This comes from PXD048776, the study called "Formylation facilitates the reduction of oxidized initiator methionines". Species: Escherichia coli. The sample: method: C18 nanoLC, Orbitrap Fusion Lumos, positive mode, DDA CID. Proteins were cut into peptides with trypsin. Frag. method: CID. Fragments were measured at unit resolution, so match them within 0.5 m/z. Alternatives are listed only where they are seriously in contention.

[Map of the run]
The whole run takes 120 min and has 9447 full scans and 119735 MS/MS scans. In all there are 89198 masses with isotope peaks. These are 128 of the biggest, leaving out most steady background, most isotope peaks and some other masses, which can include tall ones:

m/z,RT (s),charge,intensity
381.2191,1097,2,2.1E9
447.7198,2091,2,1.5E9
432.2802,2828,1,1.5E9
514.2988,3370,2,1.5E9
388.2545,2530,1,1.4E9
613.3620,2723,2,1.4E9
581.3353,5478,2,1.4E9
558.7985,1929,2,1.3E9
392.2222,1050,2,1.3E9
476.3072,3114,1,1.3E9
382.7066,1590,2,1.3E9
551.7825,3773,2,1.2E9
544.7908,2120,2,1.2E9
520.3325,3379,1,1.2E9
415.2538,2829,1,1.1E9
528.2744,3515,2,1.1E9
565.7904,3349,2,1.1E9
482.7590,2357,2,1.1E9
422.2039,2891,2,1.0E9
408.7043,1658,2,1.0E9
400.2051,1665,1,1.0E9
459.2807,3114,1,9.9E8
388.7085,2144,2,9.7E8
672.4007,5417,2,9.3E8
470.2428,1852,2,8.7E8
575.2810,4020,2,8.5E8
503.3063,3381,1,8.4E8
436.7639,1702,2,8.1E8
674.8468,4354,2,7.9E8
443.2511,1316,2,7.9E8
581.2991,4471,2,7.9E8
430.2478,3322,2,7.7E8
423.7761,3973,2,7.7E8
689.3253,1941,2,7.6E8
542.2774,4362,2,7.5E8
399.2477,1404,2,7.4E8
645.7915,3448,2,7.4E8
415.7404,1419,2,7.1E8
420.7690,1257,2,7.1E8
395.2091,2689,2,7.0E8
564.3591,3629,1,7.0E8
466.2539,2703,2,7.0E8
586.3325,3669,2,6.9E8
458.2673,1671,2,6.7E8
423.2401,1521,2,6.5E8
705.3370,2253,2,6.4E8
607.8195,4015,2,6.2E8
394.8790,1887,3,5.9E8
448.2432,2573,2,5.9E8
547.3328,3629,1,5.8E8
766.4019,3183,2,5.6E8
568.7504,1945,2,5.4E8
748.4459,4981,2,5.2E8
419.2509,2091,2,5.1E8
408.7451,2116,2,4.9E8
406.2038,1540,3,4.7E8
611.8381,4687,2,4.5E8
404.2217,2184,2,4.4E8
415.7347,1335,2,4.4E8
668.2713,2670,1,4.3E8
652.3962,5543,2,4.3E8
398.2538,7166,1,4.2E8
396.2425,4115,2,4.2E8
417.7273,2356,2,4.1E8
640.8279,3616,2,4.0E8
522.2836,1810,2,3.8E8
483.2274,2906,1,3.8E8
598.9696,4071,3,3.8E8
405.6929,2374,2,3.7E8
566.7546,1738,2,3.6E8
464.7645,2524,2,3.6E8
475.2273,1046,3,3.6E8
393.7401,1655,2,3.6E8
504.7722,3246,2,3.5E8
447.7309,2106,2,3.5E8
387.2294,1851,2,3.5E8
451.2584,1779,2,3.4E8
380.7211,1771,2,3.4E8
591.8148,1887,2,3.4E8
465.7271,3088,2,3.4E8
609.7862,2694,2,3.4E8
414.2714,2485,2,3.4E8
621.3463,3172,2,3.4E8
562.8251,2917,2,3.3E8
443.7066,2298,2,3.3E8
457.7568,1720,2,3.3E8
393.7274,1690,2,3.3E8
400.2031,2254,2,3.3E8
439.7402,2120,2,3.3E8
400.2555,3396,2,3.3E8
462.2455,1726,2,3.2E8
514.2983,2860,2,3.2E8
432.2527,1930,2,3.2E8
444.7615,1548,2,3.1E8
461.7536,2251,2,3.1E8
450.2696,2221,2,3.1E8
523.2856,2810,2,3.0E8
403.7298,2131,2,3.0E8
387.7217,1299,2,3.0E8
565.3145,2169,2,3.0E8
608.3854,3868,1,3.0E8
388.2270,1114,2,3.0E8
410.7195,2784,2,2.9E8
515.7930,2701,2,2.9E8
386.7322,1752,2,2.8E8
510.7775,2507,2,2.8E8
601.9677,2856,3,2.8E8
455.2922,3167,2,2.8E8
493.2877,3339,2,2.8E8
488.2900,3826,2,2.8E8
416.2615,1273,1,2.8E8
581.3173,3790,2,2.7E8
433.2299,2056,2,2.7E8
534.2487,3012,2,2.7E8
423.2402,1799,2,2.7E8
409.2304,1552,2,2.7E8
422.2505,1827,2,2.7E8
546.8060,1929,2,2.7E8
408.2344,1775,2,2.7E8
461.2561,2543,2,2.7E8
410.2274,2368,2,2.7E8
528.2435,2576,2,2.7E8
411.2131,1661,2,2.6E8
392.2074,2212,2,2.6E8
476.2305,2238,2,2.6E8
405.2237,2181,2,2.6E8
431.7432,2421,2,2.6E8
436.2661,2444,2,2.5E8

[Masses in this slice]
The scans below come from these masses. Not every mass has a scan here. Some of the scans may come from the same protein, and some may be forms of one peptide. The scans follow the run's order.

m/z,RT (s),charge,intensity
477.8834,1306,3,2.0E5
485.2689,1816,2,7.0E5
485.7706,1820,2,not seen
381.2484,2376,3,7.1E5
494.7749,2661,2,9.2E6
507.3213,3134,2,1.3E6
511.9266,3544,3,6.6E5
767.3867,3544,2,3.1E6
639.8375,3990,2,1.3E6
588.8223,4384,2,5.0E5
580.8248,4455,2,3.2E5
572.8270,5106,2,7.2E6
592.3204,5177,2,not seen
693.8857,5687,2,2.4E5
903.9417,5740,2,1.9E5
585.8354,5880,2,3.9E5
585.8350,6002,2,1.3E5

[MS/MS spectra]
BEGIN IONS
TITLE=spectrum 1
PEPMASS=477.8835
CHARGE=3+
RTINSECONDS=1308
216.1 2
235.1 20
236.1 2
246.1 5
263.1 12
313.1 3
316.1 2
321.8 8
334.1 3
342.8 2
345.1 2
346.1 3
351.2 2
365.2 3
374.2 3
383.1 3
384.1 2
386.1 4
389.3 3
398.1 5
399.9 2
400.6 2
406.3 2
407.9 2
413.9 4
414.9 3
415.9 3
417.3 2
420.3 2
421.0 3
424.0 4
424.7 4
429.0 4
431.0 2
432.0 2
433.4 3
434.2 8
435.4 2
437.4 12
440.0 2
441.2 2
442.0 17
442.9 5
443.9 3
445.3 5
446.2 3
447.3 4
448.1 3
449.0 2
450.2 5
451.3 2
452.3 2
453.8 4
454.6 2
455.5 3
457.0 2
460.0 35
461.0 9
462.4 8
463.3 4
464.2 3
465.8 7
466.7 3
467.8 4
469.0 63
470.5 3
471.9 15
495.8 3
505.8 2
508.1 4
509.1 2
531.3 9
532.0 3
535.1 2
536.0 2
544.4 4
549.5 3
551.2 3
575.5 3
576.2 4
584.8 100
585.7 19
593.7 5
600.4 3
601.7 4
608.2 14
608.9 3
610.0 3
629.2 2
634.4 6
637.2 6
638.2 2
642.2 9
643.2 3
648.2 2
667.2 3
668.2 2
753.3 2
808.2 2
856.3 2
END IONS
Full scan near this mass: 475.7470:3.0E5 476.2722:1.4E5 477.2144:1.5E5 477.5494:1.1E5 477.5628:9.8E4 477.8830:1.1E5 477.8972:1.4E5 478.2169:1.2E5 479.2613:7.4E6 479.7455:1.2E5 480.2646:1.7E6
Proposed sequence: KGC[+57.0215]YTGQEM[+31.9898]VAR
Conf.: 90%
From: tRNA-modifying protein YgfZ (ygfZ, P0ADE8)
Matched peaks: 246.1 (y2) | 637.2 (y5) | 462.4 (y8++) | 346.1 (b3) | 584.8 (b10-H2O++) | 471.9 (p-H2O+++) | 638.2 (y5 13C)

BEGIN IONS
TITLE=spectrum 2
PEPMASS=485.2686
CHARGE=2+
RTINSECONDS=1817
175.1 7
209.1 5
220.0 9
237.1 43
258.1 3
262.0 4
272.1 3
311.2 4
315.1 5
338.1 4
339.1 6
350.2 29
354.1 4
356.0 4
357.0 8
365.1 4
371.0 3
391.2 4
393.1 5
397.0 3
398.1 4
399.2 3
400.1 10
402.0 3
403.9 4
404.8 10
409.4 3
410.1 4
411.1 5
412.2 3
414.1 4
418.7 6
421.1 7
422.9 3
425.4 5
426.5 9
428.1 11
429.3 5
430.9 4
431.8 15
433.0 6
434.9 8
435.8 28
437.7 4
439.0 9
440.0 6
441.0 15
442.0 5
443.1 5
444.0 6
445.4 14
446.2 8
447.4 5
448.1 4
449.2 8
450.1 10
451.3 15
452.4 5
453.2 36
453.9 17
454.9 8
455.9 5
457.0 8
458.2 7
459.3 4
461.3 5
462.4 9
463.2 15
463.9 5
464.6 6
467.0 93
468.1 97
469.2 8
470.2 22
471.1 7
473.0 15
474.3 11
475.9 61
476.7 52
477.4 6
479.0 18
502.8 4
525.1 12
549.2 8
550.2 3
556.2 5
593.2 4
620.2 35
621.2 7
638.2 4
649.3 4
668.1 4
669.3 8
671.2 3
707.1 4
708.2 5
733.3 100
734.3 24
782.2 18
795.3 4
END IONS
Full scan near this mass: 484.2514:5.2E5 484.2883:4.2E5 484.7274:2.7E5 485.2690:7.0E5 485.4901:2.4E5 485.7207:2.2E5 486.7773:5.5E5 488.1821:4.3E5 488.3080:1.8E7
Proposed sequence: VHLANIM[+15.9949]R
Conf.: 98%
From: Guanosine-3',5'-bis(diphosphate) 3'-pyrophosphohydrolase (spoT, P0AG25)
Matched peaks: 175.1 (y1) | 549.2 (y4) | 620.2 (y5) | 733.3 (y6) | 435.8 (y7++) | 237.1 (b2) | 350.2 (b3) | 421.1 (b4) | 795.3 (b7) | 209.1 (a2) | 475.9 (p-H2O++) | 550.2 (y4 13C) | 621.2 (y5 13C) | 734.3 (y6 13C)

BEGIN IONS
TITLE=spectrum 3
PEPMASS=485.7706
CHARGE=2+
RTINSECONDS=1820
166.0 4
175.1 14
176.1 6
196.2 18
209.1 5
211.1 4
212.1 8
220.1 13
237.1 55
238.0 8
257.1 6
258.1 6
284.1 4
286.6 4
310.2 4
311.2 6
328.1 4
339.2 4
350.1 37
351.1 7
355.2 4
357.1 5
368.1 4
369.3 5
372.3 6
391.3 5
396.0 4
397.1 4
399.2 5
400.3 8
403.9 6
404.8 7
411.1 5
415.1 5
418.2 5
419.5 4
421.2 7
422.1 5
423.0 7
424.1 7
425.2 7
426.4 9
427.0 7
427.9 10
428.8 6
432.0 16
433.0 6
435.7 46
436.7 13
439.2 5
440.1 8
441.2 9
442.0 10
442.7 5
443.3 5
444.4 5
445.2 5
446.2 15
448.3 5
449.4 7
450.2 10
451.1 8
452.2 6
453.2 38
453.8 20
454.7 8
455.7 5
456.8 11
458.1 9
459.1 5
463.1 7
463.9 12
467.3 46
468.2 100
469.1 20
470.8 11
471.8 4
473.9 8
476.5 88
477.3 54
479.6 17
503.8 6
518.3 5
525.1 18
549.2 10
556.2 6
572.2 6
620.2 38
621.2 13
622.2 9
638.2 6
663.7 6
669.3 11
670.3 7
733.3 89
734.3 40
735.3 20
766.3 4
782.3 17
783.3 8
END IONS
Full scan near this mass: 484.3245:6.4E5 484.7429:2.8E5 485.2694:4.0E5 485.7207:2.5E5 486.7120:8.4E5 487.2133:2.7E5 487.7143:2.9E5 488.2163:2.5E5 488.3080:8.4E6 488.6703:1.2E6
Proposed sequence: VHLANIM[+15.9949]R selected as M+1
Conf.: 95%
From: Guanosine-3',5'-bis(diphosphate) 3'-pyrophosphohydrolase (spoT, P0AG25)
Matched peaks: 175.1 (y1) | 549.2 (y4) | 620.2 (y5) | 733.3 (y6) | 435.7 (y7++) | 237.1 (b2) | 350.1 (b3) | 421.2 (b4) | 518.3 (b5-NH3) | 209.1 (a2) | 476.5 (p-H2O++) | 351.1 (b3 13C) | 621.2 (y5 13C) | 734.3 (y6 13C)

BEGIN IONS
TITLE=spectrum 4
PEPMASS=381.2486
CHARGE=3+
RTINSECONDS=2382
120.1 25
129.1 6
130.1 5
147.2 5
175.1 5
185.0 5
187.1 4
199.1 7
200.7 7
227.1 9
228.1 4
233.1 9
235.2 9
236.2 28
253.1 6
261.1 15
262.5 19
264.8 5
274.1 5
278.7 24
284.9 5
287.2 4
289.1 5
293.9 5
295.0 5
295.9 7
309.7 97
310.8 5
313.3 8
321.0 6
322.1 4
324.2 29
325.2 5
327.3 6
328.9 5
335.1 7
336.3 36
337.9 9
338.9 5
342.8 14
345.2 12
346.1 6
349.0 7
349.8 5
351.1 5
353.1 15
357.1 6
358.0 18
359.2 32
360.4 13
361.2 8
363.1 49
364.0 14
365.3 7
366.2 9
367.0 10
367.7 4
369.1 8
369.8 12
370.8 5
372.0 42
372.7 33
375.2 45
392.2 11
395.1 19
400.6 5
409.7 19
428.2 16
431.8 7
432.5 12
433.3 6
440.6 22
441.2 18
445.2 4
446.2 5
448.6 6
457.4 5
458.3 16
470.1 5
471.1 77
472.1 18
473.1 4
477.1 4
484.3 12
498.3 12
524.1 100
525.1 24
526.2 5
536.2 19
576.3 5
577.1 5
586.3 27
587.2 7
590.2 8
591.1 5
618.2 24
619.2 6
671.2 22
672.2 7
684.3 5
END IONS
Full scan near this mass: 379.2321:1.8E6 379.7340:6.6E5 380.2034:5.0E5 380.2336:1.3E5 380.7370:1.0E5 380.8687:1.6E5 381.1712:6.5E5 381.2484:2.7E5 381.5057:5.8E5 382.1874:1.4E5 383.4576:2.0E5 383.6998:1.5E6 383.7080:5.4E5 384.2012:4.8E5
Proposed sequence: KVTVQQVLVK
Conf.: 99%
From: Adenine deaminase (ade, Q7A9L5)
Matched peaks: 147.2 (y1) | 359.2 (y3) | 458.3 (y4) | 586.3 (y5) | 358.0 (y6++) | 428.2 (b4) | 278.7 (b5++) | 342.8 (b6++) | 392.2 (b7++) | 498.3 (b9++ or y9-H2O++) | 375.2 (p-H2O+++) | 587.2 (y5 13C)

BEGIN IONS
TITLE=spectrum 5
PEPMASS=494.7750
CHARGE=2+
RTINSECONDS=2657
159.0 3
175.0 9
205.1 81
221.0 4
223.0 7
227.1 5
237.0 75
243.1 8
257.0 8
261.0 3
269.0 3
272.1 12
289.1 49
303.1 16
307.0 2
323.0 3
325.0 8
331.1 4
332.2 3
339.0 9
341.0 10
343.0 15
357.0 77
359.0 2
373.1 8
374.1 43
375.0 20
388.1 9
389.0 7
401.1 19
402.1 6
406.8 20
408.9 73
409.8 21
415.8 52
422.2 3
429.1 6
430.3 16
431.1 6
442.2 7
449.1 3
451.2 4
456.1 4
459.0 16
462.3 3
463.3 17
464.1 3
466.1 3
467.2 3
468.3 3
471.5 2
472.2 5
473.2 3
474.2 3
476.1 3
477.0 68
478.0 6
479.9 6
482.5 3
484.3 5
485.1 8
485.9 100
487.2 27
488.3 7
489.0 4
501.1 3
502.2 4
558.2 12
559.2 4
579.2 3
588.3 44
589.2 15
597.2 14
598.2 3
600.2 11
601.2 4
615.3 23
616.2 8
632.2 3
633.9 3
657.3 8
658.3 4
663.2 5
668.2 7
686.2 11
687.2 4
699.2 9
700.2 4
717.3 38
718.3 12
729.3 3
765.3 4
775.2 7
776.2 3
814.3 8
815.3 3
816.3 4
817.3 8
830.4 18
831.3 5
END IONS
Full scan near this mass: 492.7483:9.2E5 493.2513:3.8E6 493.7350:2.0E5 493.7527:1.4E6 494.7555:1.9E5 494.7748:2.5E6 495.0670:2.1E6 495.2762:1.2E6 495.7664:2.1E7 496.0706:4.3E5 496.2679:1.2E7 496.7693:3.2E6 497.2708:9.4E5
Proposed sequence: SPSTEALRK
Conf.: 95%
From: Type II secretion system protein GspD (AU473_28895, A0AAN1AMQ6)
Matched peaks: 303.1 (y2) | 487.2 (y4) | 717.3 (y6) | 272.1 (b3) | 373.1 (b4) | 502.2 (b5) | 686.2 (b7) | 699.2 (y6-H2O) | 668.2 (b7-H2O) | 485.9 (p-H2O++) | 488.3 (y4 13C) | 687.2 (b7 13C) | 718.3 (y6 13C)

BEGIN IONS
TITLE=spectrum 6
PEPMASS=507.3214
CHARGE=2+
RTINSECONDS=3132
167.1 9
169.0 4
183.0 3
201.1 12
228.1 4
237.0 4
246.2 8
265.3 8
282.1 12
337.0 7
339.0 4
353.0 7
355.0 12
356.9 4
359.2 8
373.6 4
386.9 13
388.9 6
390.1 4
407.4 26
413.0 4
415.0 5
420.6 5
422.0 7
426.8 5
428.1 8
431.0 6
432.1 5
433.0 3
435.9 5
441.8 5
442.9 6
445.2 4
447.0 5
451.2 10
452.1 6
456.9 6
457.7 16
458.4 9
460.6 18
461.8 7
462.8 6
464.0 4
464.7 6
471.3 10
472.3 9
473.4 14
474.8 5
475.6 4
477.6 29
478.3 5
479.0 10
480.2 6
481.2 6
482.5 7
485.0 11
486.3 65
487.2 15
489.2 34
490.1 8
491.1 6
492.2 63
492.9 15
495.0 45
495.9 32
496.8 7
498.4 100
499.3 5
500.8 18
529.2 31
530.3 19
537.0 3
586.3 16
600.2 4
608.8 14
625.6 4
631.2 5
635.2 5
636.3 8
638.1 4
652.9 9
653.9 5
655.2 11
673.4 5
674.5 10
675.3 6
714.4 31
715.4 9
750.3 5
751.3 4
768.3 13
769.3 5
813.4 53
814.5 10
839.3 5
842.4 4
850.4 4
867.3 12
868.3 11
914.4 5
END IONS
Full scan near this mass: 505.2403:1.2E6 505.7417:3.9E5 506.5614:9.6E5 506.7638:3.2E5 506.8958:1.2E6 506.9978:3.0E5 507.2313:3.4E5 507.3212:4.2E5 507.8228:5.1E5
Compared with scan 4, this peptide measures about 128.10 Da lighter. Recurring here: that scan's y3, y4 and y5.
Proposed sequence: VTVQQVLVK
Conf.: 99%
From: Adenine deaminase (ade, Q7A9L5)
Matched peaks: 246.2 (y2) | 359.2 (y3) | 458.4 (y4) | 586.3 (y5) | 714.4 (y6) | 813.4 (y7) | 407.4 (y7++) | 914.4 (y8) | 457.7 (y8++) | 201.1 (b2) | 428.1 (b4) | 655.2 (b6) | 768.3 (b7) | 228.1 (y2-H2O) | 183.0 (b2-H2O) | 282.1 (b3-H2O) | 750.3 (b7-H2O) | 850.4 (b8-NH3) | 498.4 (p-H2O++) | 715.4 (y6 13C) | 769.3 (b7 13C) | 814.5 (y7 13C)

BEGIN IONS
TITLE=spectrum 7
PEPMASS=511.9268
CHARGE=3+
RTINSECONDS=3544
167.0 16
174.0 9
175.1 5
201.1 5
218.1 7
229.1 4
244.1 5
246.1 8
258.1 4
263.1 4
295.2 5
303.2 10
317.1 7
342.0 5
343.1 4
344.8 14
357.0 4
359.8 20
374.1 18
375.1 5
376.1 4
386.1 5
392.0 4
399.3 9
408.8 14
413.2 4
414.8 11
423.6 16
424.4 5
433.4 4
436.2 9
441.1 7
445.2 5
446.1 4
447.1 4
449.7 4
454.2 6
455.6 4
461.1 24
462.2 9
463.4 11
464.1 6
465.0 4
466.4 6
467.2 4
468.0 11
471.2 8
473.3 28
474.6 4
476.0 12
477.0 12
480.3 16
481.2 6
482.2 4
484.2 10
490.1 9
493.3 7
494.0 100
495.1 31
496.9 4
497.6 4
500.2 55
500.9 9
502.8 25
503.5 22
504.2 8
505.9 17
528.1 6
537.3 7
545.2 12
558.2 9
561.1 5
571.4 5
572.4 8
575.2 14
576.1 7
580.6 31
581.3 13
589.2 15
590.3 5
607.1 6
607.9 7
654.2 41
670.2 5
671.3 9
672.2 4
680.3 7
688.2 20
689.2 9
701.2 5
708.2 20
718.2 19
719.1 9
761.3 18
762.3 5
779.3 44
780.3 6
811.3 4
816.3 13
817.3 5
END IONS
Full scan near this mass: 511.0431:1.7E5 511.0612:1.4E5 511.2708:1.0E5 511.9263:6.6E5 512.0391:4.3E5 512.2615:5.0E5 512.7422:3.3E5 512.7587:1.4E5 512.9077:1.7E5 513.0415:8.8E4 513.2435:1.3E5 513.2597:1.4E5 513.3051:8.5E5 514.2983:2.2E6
Proposed sequence: QFDALLQEQSAQR
Conf.: 99%
From: Uncharacterized protein YqcA (yqcA, P65368)
Matched peaks: 303.2 (y2) | 374.1 (y3) | 461.1 (y4) | 589.2 (y5) | 718.2 (y6) | 359.8 (y6++) | 423.6 (y7++) | 480.3 (y8++) | 575.2 (b5) | 688.2 (b6) | 344.8 (b6++) | 816.3 (b7) | 408.8 (b7++) | 473.3 (b8++) | 580.6 (b10++) | 558.2 (b5-NH3) | 505.9 (p-H2O+++) | 375.1 (y3 13C) | 576.1 (b5 13C) | 590.3 (y5 13C) | 689.2 (b6 13C) | 719.1 (y6 13C) | 817.3 (b7 13C)

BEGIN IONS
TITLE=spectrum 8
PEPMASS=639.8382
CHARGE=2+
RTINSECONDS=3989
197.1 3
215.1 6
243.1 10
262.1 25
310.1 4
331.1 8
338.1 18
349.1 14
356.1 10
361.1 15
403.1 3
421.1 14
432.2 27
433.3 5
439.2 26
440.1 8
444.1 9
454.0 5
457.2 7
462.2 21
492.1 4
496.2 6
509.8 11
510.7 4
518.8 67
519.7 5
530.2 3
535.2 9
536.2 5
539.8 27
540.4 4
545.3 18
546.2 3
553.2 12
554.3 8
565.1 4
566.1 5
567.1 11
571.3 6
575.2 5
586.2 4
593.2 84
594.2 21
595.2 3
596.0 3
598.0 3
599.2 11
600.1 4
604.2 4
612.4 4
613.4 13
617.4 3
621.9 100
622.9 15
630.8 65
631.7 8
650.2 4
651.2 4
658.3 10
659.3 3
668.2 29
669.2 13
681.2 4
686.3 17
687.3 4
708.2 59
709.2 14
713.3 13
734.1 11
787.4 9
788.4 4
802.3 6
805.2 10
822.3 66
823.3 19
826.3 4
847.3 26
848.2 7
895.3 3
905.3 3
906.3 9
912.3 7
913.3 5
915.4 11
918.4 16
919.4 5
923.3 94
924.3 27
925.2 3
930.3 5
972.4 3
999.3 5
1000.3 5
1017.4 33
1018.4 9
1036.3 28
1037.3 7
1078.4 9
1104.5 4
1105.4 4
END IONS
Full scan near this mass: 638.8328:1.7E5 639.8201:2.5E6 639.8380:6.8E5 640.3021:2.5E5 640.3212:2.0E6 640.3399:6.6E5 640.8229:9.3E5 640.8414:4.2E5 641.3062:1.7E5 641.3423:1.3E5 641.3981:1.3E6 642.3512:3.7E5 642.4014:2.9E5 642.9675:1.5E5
Proposed sequence: AEYQELLAVSR
Conf.: 99%
From: Adenine deaminase (ade, Q7A9L5)
Matched peaks: 262.1 (y2) | 361.1 (y3) | 432.2 (y4) | 545.3 (y5) | 658.3 (y6) | 787.4 (y7) | 915.4 (y8) | 1078.4 (y9) | 539.8 (y9++) | 492.1 (b4) | 734.1 (b6) | 847.3 (b7) | 918.4 (b8) | 1017.4 (b9) | 1104.5 (b10) | 593.2 (a5) | 630.8 (p-H2O++) | 433.3 (y4 13C) | 546.2 (y5 13C) | 659.3 (y6 13C) | 788.4 (y7 13C) | 848.2 (b7 13C) | 919.4 (b8 13C) | 1018.4 (b9 13C)

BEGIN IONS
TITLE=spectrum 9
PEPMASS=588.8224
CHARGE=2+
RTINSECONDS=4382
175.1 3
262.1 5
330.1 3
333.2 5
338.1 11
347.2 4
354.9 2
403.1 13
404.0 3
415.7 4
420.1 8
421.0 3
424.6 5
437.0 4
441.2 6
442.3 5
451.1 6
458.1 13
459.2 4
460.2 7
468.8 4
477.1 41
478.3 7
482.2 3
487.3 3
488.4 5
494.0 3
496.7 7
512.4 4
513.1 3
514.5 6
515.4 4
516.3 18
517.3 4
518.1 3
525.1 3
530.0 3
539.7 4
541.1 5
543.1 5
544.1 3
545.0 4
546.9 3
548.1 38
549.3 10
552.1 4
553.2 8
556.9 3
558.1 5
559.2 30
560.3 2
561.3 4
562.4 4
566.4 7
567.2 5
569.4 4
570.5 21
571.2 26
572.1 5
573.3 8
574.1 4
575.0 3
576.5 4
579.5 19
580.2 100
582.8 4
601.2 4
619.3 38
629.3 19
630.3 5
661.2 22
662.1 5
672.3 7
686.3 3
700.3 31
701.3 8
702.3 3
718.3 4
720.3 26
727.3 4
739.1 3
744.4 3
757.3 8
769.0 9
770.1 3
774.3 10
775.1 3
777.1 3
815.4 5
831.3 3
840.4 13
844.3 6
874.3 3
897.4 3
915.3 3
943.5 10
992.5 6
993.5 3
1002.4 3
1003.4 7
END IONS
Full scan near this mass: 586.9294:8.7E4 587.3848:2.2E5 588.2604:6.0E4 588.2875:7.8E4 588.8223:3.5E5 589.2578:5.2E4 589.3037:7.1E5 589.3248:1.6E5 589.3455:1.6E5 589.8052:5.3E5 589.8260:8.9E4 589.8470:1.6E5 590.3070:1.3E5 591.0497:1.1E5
Proposed sequence: ALW[+31.9898]LLAGSASR
Conf.: 90%
From: tRNA-modifying protein YgfZ (ygfZ, P0ADE8)
Matched peaks: 175.1 (y1) | 262.1 (y2) | 333.2 (y3) | 420.1 (y4) | 477.1 (y5) | 548.1 (y6) | 661.2 (y7) | 774.3 (y8) | 992.5 (y9) | 553.2 (y10++) | 403.1 (b3) | 516.3 (b4) | 629.3 (b5) | 700.3 (b6) | 757.3 (b7) | 844.3 (b8) | 915.3 (b9) | 1002.4 (b10) | 897.4 (b9-H2O) | 404.0 (b3 13C) | 421.0 (y4 13C) | 478.3 (y5 13C) | 517.3 (b4 13C) | 549.3 (y6 13C) | 630.3 (b5 13C) | 662.1 (y7 13C) | 701.3 (b6 13C) | 993.5 (y9 13C)

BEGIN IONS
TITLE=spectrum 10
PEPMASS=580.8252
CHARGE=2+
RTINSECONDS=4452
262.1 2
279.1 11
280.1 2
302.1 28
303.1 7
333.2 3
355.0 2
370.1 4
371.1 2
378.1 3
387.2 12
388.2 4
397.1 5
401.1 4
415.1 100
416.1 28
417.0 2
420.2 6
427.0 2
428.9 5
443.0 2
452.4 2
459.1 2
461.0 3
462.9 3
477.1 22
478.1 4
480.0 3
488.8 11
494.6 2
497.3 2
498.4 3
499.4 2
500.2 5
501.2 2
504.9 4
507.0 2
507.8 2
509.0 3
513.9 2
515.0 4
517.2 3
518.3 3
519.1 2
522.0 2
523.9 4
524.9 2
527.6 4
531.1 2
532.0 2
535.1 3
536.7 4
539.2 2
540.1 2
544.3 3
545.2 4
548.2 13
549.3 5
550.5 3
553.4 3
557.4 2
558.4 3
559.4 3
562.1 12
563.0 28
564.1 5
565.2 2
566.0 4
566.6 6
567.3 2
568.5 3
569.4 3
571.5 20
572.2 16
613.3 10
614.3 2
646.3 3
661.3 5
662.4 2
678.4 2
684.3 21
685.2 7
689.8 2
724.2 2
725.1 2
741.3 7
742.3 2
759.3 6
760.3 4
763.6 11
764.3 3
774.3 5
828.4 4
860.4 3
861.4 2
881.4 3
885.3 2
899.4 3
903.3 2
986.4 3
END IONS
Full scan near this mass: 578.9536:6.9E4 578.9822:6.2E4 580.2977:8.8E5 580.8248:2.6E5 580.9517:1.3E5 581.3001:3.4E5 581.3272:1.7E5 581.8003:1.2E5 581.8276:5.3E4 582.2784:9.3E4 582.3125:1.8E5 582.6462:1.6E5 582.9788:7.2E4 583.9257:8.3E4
Relative to scan 9, the neutral mass is about 15.99 Da lighter. Shared peaks include scan 9's y3, y4, y5, y6, y7 and y8. Moved by the same mass: scan 9's b3 to 387.2, b4 to 500.2, b5 to 613.3, b6 to 684.3, b7 to 741.3.
Proposed sequence: ALW[+15.9949]LLAGSASR
Conf.: 90%
From: tRNA-modifying protein YgfZ (ygfZ, P0ADE8)
Matched peaks: 333.2 (y3) | 420.2 (y4) | 477.1 (y5) | 548.2 (y6) | 661.3 (y7) | 774.3 (y8) | 488.8 (y9++) | 387.2 (b3) | 500.2 (b4) | 613.3 (b5) | 684.3 (b6) | 741.3 (b7) | 828.4 (b8) | 899.4 (b9) | 986.4 (b10) | 881.4 (b9-H2O) | 388.2 (b3 13C) | 478.1 (y5 13C) | 501.2 (b4 13C) | 549.3 (y6 13C) | 614.3 (b5 13C) | 662.4 (y7 13C) | 685.2 (b6 13C) | 742.3 (b7 13C)

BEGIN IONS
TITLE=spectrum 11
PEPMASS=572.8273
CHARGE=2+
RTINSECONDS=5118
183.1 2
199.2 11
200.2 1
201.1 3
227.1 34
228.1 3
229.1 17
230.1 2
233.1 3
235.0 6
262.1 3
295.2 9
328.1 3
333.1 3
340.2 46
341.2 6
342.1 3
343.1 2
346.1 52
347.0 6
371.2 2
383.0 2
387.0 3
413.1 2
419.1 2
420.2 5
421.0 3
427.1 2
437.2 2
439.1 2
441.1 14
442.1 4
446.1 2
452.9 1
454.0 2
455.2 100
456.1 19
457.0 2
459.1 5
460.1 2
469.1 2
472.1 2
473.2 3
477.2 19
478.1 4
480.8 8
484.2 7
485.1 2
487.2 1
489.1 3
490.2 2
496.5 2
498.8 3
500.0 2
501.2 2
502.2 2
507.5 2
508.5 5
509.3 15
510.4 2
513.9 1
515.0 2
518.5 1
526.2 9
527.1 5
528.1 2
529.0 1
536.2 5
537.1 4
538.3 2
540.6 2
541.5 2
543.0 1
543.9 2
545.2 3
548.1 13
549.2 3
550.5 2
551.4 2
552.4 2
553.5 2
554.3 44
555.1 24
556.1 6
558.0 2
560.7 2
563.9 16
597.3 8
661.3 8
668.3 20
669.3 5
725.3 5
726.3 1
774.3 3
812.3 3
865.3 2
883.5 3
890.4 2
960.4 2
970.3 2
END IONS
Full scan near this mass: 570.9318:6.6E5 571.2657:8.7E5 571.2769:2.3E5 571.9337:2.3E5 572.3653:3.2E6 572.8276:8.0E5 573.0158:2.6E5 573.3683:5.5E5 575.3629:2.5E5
Relative to scan 10, this peptide measures about 16.00 Da lighter. The peaks in common include that scan's y3, y4, y5, y6, y7 and y8. Moved by the same mass: that scan's b4 to 484.2, b5 to 597.3, b6 to 668.3, b7 to 725.3, b8 to 812.3.
Proposed sequence: ALWLLAGSASR
Conf.: 99%
From: tRNA-modifying protein YgfZ (ygfZ, P0ADE8)
Matched peaks: 262.1 (y2) | 333.1 (y3) | 420.2 (y4) | 477.2 (y5) | 548.1 (y6) | 661.3 (y7) | 774.3 (y8) | 480.8 (y9++) | 484.2 (b4) | 597.3 (b5) | 668.3 (b6) | 725.3 (b7) | 812.3 (b8) | 883.5 (b9) | 459.1 (y5-H2O) | 563.9 (p-H2O++) | 478.1 (y5 13C) | 485.1 (b4 13C) | 549.2 (y6 13C) | 669.3 (b6 13C) | 726.3 (b7 13C)

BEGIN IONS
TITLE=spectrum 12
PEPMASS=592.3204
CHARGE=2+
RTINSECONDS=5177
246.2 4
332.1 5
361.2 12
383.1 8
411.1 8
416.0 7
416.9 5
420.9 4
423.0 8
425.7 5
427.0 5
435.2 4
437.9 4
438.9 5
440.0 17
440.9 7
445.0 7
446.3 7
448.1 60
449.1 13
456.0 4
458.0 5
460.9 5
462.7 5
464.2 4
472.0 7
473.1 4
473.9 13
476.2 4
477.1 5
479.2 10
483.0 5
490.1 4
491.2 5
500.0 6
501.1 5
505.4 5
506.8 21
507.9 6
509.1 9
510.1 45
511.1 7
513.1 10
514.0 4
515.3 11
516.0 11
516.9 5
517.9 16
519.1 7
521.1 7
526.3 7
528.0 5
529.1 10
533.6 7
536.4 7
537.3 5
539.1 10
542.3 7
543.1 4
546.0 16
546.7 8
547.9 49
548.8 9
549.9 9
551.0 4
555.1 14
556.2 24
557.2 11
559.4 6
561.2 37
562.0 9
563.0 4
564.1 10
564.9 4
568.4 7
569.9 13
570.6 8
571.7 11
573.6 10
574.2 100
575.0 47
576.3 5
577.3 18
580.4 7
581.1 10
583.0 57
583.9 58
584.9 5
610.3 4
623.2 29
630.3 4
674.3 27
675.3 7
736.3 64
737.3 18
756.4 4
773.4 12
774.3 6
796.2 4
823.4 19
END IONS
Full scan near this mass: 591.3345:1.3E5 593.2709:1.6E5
Proposed sequence: [-17.0265]-QADIVLLSDAR
Conf.: 99%
From: Adenine deaminase (ade, Q7A9L5)
Matched peaks: 361.2 (y3) | 448.1 (y4) | 561.2 (y5) | 674.3 (y6) | 773.4 (y7) | 411.1 (b4) | 510.1 (b5) | 623.2 (b6) | 736.3 (b7) | 823.4 (b8) | 756.4 (y7-NH3) | 383.1 (a4) | 583.0 (p-H2O++) | 449.1 (y4 13C) | 511.1 (b5 13C) | 562.0 (y5 13C) | 675.3 (y6 13C) | 737.3 (b7 13C) | 774.3 (y7 13C)

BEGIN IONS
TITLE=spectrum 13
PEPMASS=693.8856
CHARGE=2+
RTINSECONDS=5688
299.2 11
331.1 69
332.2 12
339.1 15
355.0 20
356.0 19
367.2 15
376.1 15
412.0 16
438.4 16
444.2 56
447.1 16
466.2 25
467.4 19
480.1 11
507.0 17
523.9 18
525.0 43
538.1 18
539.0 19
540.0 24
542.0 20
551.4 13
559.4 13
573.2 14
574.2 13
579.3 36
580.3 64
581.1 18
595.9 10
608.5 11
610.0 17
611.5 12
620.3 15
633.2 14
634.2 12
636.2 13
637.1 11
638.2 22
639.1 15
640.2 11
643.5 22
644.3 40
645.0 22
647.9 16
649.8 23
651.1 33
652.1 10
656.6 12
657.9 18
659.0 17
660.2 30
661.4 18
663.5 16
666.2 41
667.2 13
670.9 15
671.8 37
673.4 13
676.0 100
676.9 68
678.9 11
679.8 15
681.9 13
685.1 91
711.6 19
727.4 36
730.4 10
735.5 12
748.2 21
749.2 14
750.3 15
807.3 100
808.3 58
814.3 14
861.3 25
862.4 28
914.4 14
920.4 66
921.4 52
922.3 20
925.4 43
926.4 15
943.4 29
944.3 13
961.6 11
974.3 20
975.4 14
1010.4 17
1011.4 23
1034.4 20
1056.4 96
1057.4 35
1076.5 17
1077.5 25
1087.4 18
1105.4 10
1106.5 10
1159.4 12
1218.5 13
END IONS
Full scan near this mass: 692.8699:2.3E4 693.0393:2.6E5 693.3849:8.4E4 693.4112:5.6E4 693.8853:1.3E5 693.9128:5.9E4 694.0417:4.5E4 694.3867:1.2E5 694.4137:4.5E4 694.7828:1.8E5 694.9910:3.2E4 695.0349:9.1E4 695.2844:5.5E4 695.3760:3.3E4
Proposed sequence: [+26.0157]-AALANIFSELPSK
Conf.: 45%
Other possibilities: [+26.0157]-AALANLFSELPSK (prob. 45%)
From: tRNA-modifying protein YgfZ (ygfZ, P0ADE8)
Matched peaks under the best match: 331.1 (y3) | 444.2 (y4) | 573.2 (y5) | 660.2 (y6) | 807.3 (y7) | 920.4 (y8) | 1034.4 (y9) | 1218.5 (y11) | 580.3 (b6) | 727.4 (b7) | 814.3 (b8) | 943.4 (b9) | 1056.4 (b10) | 925.4 (b9-H2O) | 685.1 (p-H2O++) | 581.1 (b6 13C) | 808.3 (y7 13C) | 944.3 (b9 13C) | 1057.4 (b10 13C)

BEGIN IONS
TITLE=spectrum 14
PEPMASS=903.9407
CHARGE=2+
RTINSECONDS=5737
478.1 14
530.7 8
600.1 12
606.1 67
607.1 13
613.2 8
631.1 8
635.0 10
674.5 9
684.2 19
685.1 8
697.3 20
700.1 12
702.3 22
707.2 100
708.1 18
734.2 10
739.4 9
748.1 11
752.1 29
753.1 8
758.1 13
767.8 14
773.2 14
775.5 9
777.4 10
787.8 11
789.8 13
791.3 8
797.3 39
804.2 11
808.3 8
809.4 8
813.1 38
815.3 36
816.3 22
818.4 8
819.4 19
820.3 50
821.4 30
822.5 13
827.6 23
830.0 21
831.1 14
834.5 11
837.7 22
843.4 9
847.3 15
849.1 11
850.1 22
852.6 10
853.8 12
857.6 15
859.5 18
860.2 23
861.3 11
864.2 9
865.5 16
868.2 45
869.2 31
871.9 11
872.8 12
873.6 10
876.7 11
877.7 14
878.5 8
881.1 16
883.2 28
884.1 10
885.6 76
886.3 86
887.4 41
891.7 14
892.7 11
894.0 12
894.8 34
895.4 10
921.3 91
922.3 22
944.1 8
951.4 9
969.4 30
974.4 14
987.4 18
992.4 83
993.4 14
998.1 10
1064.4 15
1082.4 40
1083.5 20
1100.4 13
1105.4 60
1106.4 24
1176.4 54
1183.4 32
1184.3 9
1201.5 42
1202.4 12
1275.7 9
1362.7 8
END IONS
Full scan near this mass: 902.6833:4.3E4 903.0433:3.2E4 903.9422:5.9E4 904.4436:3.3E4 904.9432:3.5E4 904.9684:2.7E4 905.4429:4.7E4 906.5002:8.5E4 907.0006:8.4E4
Proposed sequence: TLDDWALATITGADSEK
Conf.: 99%
From: tRNA-modifying protein YgfZ (ygfZ, P0ADE8)
Matched peaks: 478.1 (y4) | 606.1 (y6) | 707.2 (y7) | 820.3 (y8) | 921.3 (y9) | 992.4 (y10) | 1105.4 (y11) | 1176.4 (y12) | 1362.7 (y13) | 739.4 (y14++) | 631.1 (b5) | 702.3 (b6) | 815.3 (b7) | 886.3 (b8) | 987.4 (b9) | 1100.4 (b10) | 1201.5 (b11) | 974.4 (y10-H2O) | 613.2 (b5-H2O) | 684.2 (b6-H2O) | 797.3 (b7-H2O) | 1082.4 (b10-H2O) | 894.8 (p-H2O++) | 607.1 (y6 13C) | 685.1 (b6-H2O 13C) | 708.1 (y7 13C) | 816.3 (b7 13C) | 821.4 (y8 13C) | 887.4 (b8 13C) | 922.3 (y9 13C) | 993.4 (y10 13C) | 1083.5 (b10-H2O 13C) | 1106.4 (y11 13C) | 1202.4 (b11 13C)

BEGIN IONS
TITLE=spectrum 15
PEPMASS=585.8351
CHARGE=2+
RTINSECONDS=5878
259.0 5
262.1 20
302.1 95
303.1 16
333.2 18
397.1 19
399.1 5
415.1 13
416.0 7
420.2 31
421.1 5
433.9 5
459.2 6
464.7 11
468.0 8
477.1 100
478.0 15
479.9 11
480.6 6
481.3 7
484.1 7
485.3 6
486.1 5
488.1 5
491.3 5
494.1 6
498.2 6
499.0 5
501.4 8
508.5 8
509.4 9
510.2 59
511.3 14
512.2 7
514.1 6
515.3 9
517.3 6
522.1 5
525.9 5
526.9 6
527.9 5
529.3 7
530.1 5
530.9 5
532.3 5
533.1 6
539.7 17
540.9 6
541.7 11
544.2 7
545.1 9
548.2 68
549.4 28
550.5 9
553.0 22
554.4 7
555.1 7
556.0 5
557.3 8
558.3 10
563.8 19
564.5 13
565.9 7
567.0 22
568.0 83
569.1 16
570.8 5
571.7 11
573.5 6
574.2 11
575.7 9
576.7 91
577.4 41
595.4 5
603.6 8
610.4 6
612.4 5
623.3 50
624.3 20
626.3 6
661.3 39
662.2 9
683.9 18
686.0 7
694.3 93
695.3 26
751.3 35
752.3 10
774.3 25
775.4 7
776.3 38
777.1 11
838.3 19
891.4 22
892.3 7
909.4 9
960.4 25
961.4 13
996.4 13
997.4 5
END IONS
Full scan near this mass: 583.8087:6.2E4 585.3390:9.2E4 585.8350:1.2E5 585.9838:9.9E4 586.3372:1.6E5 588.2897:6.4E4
Relative to scan 11, this peptide measures about 26.02 Da heavier. Shared peaks include scan 11's y2, y3, y4, y5, y6, y7 and y8. Shifted by that mass: that scan's b4 to 510.2, b5 to 623.3, b6 to 694.3, b7 to 751.3, b8 to 838.3.
Proposed sequence: [+26.0157]-ALWLLAGSASR
Conf.: 90%
From: tRNA-modifying protein YgfZ (ygfZ, P0ADE8)
Matched peaks: 262.1 (y2) | 333.2 (y3) | 420.2 (y4) | 477.1 (y5) | 548.2 (y6) | 661.3 (y7) | 774.3 (y8) | 960.4 (y9) | 397.1 (b3) | 510.2 (b4) | 623.3 (b5) | 694.3 (b6) | 751.3 (b7) | 838.3 (b8) | 909.4 (b9) | 996.4 (b10) | 459.2 (y5-H2O) | 891.4 (b9-H2O) | 576.7 (p-H2O++) | 421.1 (y4 13C) | 478.0 (y5 13C) | 511.3 (b4 13C) | 624.3 (b5 13C) | 662.2 (y7 13C) | 695.3 (b6 13C) | 752.3 (b7 13C) | 775.4 (y8 13C) | 892.3 (b9-H2O 13C) | 961.4 (y9 13C) | 997.4 (b10 13C)

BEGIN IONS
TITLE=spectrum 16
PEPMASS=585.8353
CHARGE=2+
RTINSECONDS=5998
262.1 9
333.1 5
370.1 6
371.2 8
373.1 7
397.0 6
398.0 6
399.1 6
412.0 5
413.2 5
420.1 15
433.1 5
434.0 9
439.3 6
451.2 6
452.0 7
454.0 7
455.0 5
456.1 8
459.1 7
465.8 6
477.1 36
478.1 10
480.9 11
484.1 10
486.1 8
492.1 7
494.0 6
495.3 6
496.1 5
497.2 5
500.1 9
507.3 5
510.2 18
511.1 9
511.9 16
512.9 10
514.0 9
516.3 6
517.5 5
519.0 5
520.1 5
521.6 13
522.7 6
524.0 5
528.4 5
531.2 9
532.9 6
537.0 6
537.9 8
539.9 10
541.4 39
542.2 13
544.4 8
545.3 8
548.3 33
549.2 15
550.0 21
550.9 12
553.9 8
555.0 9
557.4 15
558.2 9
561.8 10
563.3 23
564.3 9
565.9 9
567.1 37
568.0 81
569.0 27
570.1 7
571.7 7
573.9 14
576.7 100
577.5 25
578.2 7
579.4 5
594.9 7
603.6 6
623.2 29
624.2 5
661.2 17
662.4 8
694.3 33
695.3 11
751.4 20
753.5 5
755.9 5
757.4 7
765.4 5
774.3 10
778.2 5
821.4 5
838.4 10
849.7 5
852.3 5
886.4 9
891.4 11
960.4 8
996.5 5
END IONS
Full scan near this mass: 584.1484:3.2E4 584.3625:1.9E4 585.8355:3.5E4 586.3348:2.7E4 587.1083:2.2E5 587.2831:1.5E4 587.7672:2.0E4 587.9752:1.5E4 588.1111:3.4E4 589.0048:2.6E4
Same precursor as scan 15, but 2 min later. Recurring here: that scan's y2, y3, y4, y5, y6, y7, y8 and y9.
Proposed sequence: [+26.0157]-ALWLLAGSASR
Conf.: 85%
From: tRNA-modifying protein YgfZ (ygfZ, P0ADE8)
Matched peaks: 262.1 (y2) | 333.1 (y3) | 420.1 (y4) | 477.1 (y5) | 548.3 (y6) | 661.2 (y7) | 774.3 (y8) | 960.4 (y9) | 480.9 (y9++) | 397.0 (b3) | 510.2 (b4) | 623.2 (b5) | 694.3 (b6) | 751.4 (b7) | 838.4 (b8) | 996.5 (b10) | 459.1 (y5-H2O) | 757.4 (y8-NH3) | 492.1 (b4-H2O) | 891.4 (b9-H2O) | 576.7 (p-H2O++) | 478.1 (y5 13C) | 549.2 (y6 13C) | 624.2 (b5 13C) | 662.4 (y7 13C) | 695.3 (b6 13C)

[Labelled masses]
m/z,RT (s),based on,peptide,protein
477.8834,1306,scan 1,KGC[+57.0215]YTGQEM[+31.9898]VAR,ygfZ
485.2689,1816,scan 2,VHLANIM[+15.9949]R,spoT
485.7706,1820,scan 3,VHLANIM[+15.9949]R selected as M+1,spoT
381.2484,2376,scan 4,KVTVQQVLVK,ade
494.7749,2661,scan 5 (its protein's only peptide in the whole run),SPSTEALRK,Type II secretion system protein GspD (A0AAN1AMQ6) (rests on one peptide)
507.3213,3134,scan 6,VTVQQVLVK,ade
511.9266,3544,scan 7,QFDALLQEQSAQR,yqcA
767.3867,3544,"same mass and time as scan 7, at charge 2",QFDALLQEQSAQR,yqcA
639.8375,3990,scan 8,AEYQELLAVSR,ade
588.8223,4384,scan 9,ALW[+31.9898]LLAGSASR,ygfZ
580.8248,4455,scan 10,ALW[+15.9949]LLAGSASR,ygfZ
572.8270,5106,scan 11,ALWLLAGSASR,ygfZ
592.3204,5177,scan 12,[-17.0265]-QADIVLLSDAR,ade
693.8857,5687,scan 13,[+26.0157]-AALANIFSELPSK (I or L uncertain),ygfZ
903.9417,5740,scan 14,TLDDWALATITGADSEK,ygfZ
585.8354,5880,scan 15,[+26.0157]-ALWLLAGSASR,ygfZ
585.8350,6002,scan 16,[+26.0157]-ALWLLAGSASR,ygfZ

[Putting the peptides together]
- Scans 1, 9, 10, 11, 13, 14, 15 and 16: 4 peptides of tRNA-modifying protein YgfZ (ygfZ, P0ADE8). These scans cover residues 23-39, 127-139, 226-237 and 247-257 of its 326 residues.
- Scans 4, 6, 8 and 12: 4 peptides of Adenine deaminase (ade, Q7A9L5). These scans cover residues 15-25 and 340-360 of its 588 residues.